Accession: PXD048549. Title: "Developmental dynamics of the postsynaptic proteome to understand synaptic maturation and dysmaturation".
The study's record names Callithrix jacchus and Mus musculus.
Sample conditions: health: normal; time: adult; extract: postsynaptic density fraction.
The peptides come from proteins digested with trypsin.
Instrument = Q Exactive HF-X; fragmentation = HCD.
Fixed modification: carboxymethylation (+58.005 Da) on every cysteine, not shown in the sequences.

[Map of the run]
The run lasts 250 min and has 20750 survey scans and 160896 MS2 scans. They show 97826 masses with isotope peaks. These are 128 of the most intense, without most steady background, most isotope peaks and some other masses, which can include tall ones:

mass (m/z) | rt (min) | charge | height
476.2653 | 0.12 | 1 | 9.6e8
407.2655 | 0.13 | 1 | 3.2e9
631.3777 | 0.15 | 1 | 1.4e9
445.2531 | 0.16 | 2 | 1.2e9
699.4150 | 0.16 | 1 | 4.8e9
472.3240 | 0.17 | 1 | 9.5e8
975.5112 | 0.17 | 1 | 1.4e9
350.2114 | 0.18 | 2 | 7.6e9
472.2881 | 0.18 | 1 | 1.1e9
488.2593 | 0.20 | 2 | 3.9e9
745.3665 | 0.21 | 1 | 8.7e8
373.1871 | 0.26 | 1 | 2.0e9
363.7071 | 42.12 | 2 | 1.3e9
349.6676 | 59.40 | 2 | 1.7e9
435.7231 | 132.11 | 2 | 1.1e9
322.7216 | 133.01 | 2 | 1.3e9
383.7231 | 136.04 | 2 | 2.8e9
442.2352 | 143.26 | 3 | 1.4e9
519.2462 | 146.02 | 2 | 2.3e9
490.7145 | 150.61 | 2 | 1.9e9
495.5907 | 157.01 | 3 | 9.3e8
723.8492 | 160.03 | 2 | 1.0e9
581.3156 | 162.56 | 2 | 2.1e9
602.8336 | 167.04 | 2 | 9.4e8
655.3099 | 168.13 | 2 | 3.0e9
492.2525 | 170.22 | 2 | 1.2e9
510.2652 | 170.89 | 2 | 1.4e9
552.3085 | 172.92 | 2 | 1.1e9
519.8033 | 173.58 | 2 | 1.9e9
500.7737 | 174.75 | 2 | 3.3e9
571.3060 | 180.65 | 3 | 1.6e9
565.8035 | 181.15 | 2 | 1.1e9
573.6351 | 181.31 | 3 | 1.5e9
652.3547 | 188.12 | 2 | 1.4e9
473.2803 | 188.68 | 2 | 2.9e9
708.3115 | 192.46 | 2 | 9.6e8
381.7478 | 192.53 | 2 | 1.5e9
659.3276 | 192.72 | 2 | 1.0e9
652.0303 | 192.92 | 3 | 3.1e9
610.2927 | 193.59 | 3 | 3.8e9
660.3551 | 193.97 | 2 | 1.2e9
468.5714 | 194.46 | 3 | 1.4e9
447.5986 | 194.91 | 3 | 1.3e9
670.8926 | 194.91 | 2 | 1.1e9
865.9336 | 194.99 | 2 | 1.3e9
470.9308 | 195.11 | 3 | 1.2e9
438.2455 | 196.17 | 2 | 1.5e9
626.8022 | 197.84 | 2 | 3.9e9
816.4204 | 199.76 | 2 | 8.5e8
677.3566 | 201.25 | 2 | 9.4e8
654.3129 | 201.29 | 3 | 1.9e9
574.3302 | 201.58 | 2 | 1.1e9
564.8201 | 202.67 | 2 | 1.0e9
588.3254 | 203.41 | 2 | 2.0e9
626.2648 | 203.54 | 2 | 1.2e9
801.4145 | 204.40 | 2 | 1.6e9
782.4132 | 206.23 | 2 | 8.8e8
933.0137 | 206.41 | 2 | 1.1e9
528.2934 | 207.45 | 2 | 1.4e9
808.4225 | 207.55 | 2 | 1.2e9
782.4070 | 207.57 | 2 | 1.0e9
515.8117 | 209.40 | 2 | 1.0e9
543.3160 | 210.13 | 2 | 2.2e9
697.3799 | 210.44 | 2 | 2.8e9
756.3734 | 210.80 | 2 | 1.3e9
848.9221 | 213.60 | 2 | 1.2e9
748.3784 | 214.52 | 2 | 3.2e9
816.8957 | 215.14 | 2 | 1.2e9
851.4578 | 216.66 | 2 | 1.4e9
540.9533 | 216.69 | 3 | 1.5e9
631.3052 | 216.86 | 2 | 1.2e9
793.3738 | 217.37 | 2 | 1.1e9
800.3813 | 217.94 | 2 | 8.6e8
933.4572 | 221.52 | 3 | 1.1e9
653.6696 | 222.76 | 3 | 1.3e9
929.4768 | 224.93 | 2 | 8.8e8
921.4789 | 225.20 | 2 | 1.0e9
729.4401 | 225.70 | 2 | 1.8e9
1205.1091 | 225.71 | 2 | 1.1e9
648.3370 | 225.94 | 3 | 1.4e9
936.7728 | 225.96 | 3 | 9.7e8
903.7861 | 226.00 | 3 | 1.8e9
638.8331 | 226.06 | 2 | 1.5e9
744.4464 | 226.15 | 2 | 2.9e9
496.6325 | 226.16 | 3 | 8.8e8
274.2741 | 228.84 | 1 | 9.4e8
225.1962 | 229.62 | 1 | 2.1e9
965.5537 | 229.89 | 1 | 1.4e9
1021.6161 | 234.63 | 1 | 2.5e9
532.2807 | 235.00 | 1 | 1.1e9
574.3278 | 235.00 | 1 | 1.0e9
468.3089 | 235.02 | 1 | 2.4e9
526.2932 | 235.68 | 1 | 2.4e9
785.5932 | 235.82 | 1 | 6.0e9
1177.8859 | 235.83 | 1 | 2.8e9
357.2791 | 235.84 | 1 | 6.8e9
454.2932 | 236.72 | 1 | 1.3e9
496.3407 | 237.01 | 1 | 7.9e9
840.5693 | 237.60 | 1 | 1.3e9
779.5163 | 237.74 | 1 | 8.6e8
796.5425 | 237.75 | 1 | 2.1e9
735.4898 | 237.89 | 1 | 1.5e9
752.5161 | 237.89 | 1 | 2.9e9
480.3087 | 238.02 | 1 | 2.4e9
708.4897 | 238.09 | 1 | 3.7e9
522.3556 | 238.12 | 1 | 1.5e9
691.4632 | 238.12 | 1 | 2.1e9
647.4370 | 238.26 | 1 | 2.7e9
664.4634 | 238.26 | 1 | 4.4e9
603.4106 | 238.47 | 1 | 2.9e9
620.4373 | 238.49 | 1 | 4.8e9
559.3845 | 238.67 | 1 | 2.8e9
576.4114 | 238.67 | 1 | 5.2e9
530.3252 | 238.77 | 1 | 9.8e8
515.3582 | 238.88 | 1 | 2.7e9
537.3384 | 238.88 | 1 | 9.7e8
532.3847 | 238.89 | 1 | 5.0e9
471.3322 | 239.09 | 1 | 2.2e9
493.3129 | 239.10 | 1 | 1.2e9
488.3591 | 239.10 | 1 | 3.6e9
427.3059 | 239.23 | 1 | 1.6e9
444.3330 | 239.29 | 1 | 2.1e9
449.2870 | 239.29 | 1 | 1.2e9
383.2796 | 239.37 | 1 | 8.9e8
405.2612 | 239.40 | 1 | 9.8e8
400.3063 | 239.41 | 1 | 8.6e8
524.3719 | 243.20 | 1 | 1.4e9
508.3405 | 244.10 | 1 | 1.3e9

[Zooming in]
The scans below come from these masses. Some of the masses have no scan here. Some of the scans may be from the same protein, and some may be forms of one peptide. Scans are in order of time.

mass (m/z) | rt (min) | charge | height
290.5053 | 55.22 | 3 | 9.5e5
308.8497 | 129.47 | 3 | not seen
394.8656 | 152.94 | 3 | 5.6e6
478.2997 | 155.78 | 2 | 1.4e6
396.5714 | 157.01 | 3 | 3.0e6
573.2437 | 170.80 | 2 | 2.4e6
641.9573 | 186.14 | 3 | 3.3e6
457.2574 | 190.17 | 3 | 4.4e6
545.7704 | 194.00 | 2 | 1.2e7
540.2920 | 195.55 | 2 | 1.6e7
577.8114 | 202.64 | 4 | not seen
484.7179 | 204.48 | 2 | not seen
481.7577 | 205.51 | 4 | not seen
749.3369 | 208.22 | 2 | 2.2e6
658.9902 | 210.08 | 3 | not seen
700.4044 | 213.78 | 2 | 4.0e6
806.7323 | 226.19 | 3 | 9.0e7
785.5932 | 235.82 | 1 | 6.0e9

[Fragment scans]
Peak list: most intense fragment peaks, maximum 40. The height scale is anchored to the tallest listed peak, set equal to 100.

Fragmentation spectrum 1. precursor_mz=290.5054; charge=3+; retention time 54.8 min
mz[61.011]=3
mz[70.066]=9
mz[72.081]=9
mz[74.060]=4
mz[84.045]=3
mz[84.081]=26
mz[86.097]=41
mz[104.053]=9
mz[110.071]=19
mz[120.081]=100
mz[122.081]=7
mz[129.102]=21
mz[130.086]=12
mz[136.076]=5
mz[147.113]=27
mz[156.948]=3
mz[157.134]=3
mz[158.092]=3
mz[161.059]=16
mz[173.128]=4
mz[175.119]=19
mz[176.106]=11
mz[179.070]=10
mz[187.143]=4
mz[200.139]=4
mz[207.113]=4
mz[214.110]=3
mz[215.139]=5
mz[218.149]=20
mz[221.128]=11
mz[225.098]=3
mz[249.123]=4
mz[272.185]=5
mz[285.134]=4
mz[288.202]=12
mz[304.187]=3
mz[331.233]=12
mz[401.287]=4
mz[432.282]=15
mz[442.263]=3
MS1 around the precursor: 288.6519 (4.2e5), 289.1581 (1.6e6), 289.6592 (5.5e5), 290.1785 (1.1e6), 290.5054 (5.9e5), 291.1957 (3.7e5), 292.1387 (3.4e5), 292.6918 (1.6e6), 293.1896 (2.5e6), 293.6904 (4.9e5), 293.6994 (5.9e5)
Marked peaks:
y1 175.119
y2 288.202
y3 401.287
y1-NH3 158.092
y5-H2O^2 304.187
imm(L/I) 86.097
imm(M) 104.053
imm(H) 110.071
What it could be:
  MISHIIR	90%
From: Ras protein specific guanine nucleotide releasing factor 2 (RASGRF2, A0A8I3WHL6) (or a close relative)

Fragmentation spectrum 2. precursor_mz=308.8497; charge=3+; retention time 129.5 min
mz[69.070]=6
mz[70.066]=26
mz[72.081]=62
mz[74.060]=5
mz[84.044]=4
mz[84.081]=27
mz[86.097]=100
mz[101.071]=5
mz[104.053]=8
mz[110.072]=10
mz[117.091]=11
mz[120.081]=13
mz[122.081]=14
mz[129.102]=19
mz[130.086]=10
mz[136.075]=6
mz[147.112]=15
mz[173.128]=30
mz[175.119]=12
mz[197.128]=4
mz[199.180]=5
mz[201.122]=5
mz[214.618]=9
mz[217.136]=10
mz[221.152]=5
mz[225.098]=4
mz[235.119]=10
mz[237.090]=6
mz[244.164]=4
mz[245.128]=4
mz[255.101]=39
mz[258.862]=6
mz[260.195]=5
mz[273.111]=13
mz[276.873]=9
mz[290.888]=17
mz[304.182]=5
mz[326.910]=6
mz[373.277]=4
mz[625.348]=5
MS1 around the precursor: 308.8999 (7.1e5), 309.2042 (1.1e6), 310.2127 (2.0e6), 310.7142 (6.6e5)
Marked peaks:
y1 147.112
y1^2 74.060
y2 260.195
y5 625.348
b2 201.122
y1-H2O 129.102
y1-NH3 130.086
a2 173.128
VP internal 197.128
PH internal 235.119
imm(P) 70.066
imm(V) 72.081
imm(K-NH3) 84.081
imm(L/I) 86.097
imm(M) 104.053
imm(H) 110.072
What it could be:
  VTVPHMIK	95%
From: Ras protein specific guanine nucleotide releasing factor 2 (RASGRF2, A0A8I3WHL6)

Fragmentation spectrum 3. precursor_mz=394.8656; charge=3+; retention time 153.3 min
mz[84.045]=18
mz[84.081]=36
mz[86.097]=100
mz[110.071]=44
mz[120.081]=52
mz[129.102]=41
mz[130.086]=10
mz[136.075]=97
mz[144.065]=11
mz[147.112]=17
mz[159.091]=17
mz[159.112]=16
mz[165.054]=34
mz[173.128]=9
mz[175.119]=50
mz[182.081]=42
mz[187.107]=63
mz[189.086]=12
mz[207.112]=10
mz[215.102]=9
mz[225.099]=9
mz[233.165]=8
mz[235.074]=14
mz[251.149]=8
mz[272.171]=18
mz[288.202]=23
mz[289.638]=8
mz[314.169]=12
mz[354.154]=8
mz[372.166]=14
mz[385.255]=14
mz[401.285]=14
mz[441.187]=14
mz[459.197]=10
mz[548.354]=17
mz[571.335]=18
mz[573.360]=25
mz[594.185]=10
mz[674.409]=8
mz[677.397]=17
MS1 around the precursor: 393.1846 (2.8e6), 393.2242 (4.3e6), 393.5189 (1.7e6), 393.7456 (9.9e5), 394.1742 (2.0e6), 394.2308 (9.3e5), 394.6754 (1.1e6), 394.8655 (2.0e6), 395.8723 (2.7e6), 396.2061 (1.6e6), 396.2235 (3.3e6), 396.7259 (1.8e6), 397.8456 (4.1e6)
Marked peaks:
y1 175.119
y2 288.202
y3 401.285
y4 548.354
y5 677.397
a2 235.074
imm(E-H2O) 84.045
imm(K-NH3) 84.081
imm(L/I) 86.097
imm(F) 120.081
What it could be:
  TCDKEFIIR	99%
From: Ras protein specific guanine nucleotide releasing factor 2 (RASGRF2, A0A8I3WHL6)

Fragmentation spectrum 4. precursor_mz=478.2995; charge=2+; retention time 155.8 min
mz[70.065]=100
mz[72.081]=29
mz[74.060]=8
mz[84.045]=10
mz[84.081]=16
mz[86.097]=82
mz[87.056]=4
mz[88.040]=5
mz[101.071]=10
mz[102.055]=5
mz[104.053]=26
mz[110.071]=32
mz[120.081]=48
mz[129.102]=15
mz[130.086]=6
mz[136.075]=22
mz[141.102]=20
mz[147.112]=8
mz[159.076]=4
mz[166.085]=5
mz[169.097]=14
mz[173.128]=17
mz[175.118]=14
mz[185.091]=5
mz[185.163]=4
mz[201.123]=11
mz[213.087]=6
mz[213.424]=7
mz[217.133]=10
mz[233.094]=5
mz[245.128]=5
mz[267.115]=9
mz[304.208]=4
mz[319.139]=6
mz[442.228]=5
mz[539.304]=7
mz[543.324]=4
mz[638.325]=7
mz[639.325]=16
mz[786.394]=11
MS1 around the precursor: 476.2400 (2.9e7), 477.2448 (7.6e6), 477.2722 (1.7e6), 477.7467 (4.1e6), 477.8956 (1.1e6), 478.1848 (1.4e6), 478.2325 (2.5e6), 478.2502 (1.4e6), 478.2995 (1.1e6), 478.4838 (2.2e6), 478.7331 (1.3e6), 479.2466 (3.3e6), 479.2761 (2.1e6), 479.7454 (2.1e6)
Marked peaks: no ion series assigned
What it could be: none found

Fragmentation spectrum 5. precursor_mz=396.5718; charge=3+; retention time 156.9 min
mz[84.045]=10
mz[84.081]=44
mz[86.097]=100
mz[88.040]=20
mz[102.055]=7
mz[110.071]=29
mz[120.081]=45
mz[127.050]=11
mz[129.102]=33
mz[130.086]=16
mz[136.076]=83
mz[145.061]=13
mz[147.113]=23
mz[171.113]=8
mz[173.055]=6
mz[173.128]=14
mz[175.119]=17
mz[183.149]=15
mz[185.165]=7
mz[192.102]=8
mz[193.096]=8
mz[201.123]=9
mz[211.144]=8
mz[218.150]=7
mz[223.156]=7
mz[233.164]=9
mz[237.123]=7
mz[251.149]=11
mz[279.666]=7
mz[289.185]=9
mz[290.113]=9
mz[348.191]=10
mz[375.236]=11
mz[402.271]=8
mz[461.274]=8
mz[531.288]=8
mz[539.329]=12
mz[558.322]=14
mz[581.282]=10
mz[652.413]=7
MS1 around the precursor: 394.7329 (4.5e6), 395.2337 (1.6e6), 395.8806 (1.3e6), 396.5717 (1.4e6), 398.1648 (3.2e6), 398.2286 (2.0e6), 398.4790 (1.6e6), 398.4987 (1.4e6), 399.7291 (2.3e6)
Marked peaks:
y1 147.113
y3 348.191
y4 461.274
y5 558.322
y5^2 279.666
y1-H2O 129.102
y1-NH3 130.086
imm(K-NH3) 84.081
imm(L/I) 86.097
What it could be:
  KLSLTSPLNSK	90%
From: Ras protein specific guanine nucleotide releasing factor 2 (RASGRF2, A0A8I3WHL6)

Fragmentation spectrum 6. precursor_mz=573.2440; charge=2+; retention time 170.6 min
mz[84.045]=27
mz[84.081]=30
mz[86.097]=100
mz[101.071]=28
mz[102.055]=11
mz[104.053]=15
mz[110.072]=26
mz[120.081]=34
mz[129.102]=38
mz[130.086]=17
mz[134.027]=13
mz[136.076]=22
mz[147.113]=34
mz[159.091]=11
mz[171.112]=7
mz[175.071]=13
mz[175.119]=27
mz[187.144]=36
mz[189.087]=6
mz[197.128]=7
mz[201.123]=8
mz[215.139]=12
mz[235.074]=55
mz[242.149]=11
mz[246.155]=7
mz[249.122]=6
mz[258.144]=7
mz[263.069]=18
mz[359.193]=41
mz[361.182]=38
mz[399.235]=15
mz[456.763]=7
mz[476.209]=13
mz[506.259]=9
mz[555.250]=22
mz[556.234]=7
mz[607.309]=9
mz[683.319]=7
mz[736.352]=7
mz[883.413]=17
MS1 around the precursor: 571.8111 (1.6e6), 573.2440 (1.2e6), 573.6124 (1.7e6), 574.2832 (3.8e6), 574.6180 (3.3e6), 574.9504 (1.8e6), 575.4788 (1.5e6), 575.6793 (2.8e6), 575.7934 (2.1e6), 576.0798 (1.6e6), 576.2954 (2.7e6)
Marked peaks:
y1 147.113
y3 359.193
y4 506.259
y5 607.309
y6 736.352
y7 883.413
b2 263.069
y1-H2O 129.102
y1-NH3 130.086
a2 235.074
imm(E-H2O) 84.045
imm(K-NH3) 84.081
imm(E) 102.055
imm(F) 120.081
What it could be:
  TCFETFPDK	99%
From: Alpha-1,4 glucan phosphorylase (A0A2R8PH69)

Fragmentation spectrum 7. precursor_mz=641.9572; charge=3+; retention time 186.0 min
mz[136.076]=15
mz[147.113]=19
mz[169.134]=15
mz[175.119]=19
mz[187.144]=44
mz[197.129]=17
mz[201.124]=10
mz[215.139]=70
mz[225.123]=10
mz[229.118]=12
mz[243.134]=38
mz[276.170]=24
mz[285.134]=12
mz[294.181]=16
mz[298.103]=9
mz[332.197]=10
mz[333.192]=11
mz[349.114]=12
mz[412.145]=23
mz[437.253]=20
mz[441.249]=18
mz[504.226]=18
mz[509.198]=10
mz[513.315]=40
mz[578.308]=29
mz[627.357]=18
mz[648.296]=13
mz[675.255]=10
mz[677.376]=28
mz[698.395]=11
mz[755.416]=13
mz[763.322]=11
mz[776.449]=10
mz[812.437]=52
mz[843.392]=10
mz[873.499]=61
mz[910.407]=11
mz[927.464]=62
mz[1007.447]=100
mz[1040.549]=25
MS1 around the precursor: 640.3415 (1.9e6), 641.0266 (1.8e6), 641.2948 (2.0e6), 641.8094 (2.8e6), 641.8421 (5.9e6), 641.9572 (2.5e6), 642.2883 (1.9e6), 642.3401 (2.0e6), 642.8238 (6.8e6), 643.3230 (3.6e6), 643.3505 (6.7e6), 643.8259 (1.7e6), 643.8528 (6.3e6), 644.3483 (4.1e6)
Marked peaks: no ion series assigned
What it could be: not identified
Part of the spectrum fits: ELLDGGANPLQR (2+, m/z 641.84): y1 175.119, b2 243.134, y4 513.315, y5 627.357, y6 698.395, y7 755.416, y8 812.437, y9 927.464, y10 1040.549

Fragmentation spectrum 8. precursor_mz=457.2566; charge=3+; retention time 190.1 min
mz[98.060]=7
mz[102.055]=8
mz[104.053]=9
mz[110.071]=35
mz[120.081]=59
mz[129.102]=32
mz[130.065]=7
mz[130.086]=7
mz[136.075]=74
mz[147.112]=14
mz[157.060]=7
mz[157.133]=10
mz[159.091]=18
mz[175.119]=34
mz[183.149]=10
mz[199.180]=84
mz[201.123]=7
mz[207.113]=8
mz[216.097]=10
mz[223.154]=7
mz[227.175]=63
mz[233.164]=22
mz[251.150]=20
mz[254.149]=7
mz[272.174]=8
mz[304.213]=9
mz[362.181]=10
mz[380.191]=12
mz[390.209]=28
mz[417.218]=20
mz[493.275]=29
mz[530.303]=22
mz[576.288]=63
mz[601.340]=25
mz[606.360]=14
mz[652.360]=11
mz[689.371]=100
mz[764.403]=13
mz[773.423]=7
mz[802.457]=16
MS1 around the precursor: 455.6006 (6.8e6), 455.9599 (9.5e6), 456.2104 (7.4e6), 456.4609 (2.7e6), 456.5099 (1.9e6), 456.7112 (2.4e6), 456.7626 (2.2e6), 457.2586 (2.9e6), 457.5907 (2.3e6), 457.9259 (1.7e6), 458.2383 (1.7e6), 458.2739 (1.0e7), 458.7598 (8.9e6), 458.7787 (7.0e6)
Marked peaks:
y1 175.119
y3 417.218
y4 530.303
y5 601.340
y6 764.403
b2 251.150
b3 380.191
b4 493.275
b5 606.360
b3-H2O 362.181
a2 223.154
imm(E) 102.055
imm(H) 110.071
imm(Y) 136.075
What it could be:
  HLEIIYAINQR	99%
From: Alpha-1,4 glucan phosphorylase (A0A2R8PH69)

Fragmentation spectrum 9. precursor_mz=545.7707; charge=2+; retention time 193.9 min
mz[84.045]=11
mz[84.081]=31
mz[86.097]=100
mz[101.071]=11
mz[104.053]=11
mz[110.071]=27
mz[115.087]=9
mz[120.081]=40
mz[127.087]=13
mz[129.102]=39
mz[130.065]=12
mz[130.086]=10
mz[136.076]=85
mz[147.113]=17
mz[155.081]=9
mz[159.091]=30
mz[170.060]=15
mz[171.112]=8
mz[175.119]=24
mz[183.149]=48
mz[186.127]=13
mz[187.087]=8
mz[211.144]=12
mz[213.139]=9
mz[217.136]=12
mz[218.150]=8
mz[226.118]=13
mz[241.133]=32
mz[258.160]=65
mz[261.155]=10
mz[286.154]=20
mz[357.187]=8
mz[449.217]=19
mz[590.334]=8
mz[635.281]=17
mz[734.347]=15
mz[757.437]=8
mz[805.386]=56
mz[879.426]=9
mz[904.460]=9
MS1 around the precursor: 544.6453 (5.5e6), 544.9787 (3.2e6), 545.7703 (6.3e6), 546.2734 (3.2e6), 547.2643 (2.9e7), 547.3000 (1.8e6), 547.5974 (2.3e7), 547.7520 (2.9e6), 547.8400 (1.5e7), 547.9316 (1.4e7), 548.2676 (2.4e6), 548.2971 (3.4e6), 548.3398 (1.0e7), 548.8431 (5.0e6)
Marked peaks:
y1 175.119
y3 449.217
y5 635.281
y6 734.347
y7 805.386
y8 904.460
b2 286.154
a2 258.160
VA internal 171.112
imm(L/I) 86.097
imm(W) 159.091
What it could be:
  WVAVADICR	99%
From: Ras protein specific guanine nucleotide releasing factor 2 (RASGRF2, A0A8I3WHL6) (or a close relative)

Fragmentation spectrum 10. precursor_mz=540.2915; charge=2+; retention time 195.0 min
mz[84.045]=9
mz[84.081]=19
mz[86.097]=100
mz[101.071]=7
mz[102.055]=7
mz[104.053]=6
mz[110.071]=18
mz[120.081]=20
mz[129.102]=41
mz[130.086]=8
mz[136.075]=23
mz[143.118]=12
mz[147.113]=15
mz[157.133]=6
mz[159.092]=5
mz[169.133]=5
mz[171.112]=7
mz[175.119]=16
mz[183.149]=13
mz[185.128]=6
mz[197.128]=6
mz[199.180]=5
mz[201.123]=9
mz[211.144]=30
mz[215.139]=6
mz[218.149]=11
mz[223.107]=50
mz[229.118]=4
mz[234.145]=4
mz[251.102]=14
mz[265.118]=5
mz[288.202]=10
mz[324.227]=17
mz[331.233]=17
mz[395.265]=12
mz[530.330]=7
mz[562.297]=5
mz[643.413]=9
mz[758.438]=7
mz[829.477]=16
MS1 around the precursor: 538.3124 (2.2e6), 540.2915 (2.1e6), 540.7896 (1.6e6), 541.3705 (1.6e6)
Marked peaks:
y1 175.119
y4 530.330
y5 643.413
y6 758.438
y7 829.477
b2 251.102
a2 223.107
DI-CO internal 201.123
DI internal 229.118
imm(E-H2O) 84.045
imm(L/I) 86.097
imm(E) 102.055
imm(Y) 136.075
What it could be:
  SYADILIER	99%
From: Ras protein specific guanine nucleotide releasing factor 2 (RASGRF2, A0A8I3WHL6)

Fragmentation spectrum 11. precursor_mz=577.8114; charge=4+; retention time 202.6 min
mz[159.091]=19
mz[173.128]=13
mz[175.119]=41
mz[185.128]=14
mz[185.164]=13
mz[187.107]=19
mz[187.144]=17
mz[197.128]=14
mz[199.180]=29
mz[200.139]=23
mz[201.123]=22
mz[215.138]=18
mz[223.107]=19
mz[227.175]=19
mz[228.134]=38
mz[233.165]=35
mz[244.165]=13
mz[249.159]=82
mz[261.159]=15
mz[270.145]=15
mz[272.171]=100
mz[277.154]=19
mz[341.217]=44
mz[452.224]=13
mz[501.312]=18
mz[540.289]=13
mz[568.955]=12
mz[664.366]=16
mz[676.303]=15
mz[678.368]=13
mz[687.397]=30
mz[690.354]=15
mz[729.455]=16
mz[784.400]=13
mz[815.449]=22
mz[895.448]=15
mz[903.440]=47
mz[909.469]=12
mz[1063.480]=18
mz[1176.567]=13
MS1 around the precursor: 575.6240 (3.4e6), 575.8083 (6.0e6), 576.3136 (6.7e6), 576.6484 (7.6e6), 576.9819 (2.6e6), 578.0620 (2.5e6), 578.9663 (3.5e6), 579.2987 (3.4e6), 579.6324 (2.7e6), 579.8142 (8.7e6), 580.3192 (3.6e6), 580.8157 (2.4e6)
Marked peaks:
y1 175.119
y4 540.289
y7 903.440
y7^2 452.224
y13^2 784.400
y14^3 568.955
y15^2 909.469
b2 277.154
a2 249.159
What it could be:
  YIITLHELLAHTPHEHVER	60%
  YILTLHELLAHTPHEHVER	25%
The I/L forms fit the peaks equally well.
From: Ras protein specific guanine nucleotide releasing factor 2 (RASGRF2, A0A8I3WHL6) (or a close relative)

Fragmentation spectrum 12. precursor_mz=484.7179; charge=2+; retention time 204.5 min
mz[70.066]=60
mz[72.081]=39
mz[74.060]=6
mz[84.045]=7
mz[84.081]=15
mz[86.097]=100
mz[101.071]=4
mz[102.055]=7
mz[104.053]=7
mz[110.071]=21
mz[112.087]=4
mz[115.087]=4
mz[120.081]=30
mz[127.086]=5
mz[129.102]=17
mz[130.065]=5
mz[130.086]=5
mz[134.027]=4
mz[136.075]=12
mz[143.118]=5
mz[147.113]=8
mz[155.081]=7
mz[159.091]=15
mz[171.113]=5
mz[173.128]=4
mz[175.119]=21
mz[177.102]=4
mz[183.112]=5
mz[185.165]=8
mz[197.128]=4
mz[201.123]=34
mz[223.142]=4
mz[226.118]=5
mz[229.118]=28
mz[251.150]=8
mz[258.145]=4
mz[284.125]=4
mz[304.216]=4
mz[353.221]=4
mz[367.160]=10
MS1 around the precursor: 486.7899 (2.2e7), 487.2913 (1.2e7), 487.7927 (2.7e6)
Marked peaks: no ion series assigned
What it could be: unassigned

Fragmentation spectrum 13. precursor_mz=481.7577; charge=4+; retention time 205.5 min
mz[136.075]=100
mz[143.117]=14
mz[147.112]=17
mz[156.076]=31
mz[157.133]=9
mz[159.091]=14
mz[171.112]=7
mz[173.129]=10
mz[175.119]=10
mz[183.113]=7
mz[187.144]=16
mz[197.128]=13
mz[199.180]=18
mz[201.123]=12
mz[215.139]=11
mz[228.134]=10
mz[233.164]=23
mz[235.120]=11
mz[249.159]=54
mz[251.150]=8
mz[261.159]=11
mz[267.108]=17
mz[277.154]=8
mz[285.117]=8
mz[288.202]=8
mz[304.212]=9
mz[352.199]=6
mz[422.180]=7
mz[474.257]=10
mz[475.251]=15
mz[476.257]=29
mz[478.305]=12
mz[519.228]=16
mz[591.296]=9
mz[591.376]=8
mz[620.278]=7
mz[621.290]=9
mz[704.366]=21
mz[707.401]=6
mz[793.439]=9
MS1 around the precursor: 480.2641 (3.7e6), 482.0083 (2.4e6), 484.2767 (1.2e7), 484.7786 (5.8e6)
Marked peaks:
y1 156.076
y2 285.117
y3 422.180
y4 519.228
y5 620.278
b2 277.154
y2-H2O 267.108
a2 249.159
TLH internal 352.199
imm(Y) 136.075
What it could be:
  YILTLHELLAHTPHEH	45%
  YIITLHELLAHTPHEH	45%
The I/L forms fit the peaks equally well.
From: Ras protein specific guanine nucleotide releasing factor 2 (RASGRF2, A0A8I3WHL6) (or a close relative)

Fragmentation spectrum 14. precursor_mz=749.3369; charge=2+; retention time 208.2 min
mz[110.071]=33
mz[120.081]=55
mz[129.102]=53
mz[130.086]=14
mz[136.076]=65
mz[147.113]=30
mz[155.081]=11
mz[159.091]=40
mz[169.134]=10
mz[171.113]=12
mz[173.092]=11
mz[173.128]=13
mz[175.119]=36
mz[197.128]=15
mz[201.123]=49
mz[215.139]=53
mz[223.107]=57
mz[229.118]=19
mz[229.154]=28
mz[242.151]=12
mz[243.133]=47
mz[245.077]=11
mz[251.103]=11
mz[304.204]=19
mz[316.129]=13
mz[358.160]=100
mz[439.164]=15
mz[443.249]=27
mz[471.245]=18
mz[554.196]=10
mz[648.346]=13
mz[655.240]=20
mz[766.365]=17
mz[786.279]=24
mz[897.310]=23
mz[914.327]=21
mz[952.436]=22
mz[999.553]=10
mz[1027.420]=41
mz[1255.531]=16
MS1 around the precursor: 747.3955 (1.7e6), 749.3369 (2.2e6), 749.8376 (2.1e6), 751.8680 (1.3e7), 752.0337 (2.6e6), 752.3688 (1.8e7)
Marked peaks:
y1 147.113
y3 439.164
y4 554.196
y5 655.240
y6 786.279
y7 914.327
y8 1027.420
y10 1255.531
b2 243.133
b3 358.160
b4 471.245
y1-H2O 129.102
y1-NH3 130.086
y7-NH3 897.310
a2 215.139
a4 443.249
What it could be:
  LEDIIQMTDCMK	99%
From: Ras protein specific guanine nucleotide releasing factor 2 (RASGRF2, A0A8I3WHL6)

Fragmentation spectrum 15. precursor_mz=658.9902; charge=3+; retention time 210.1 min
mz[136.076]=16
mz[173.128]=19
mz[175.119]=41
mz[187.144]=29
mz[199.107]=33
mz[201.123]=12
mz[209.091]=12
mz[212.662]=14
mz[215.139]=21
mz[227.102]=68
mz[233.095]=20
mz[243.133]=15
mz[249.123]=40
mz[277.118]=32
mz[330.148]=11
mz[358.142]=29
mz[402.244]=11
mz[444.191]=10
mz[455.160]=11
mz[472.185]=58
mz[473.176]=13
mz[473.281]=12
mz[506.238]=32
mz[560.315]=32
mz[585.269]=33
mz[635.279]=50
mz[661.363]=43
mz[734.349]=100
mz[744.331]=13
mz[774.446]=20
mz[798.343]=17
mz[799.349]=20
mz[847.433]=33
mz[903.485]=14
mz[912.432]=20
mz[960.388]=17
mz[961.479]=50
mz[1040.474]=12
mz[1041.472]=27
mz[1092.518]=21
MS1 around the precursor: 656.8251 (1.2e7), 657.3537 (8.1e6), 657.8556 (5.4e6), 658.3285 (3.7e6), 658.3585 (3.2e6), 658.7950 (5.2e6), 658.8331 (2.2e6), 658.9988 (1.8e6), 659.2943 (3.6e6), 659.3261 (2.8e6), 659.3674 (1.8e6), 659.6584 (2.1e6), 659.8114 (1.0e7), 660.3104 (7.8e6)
Marked peaks:
y1 175.119
y3 402.244
y4 473.281
y5 560.315
y6 661.363
y7 774.446
y8 903.485
imm(Y) 136.076
What it could be:
  CLHNYNGVLEITSALNR	90%
From: Ras protein specific guanine nucleotide releasing factor 2 (RASGRF2, A0A8I3WHL6)

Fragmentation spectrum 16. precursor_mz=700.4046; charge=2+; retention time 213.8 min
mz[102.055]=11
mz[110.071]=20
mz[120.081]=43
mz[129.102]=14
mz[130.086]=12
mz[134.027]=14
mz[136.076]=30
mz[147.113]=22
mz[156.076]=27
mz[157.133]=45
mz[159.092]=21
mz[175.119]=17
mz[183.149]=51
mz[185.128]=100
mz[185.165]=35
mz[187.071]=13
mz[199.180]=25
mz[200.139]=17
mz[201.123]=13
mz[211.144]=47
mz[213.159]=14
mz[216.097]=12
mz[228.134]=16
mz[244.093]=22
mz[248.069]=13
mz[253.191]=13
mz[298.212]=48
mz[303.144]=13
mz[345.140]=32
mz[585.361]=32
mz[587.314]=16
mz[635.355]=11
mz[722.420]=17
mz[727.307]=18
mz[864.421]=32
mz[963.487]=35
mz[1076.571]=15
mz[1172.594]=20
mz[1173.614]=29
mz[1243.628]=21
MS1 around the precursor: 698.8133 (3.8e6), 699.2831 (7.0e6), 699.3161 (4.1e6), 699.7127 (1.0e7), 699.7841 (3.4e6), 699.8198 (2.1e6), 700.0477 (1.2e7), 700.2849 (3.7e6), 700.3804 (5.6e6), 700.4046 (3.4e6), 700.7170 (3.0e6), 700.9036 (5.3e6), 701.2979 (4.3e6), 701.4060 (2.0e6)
Marked peaks:
y1 175.119
y5 635.355
y7 864.421
y8 963.487
y9 1076.571
y10 1173.614
y10^2 587.314
a2 199.180
imm(E) 102.055
imm(F) 120.081
What it could be:
  LLPLVNDEAFIR	99%
From: Alpha-1,4 glucan phosphorylase (A0A2R8PH69)

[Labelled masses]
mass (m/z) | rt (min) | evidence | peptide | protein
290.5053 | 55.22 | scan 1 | MISHIIR | RASGRF2 (or a close relative)
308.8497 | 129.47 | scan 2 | VTVPHMIK | RASGRF2
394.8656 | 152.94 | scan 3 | TCDKEFIIR | RASGRF2
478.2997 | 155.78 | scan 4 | unknown | -
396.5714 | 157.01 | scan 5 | KLSLTSPLNSK | RASGRF2
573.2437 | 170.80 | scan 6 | TCFETFPDK | Alpha-1,4 glucan phosphorylase (A0A2R8PH69)
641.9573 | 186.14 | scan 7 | unknown | -
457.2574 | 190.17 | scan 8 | HLEIIYAINQR | Alpha-1,4 glucan phosphorylase (A0A2R8PH69)
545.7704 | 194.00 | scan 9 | WVAVADICR | RASGRF2 (or a close relative)
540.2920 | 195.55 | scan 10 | SYADILIER | RASGRF2
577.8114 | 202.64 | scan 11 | YIITLHELLAHTPHEHVER (I or L uncertain) | RASGRF2 (or a close relative)
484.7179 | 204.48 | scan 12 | unknown | -
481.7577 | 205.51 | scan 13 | YILTLHELLAHTPHEH (I or L uncertain) | RASGRF2 (or a close relative)
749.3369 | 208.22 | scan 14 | LEDIIQMTDCMK | RASGRF2
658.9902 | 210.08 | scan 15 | CLHNYNGVLEITSALNR | RASGRF2
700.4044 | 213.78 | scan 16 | LLPLVNDEAFIR | Alpha-1,4 glucan phosphorylase (A0A2R8PH69)
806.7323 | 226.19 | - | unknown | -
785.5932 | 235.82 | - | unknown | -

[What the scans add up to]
- Scans 1, 2, 3, 5, 9, 10, 11, 13, 14 and 15: 10 peptides of Ras protein specific guanine nucleotide releasing factor 2 (RASGRF2, A0A8I3WHL6). These scans cover residues 132-140, 391-409, 606-613, 744-754, 903-911, 983-994, 1077-1102 and 1184-1190 of its 1237 residues. 4 of the peptides could also come from a close relative.
- Scans 6, 8 and 16: 3 peptides of Alpha-1,4 glucan phosphorylase (A0A2R8PH69). These scans cover residues 336-344, 411-421 and 533-544 of its 854 residues.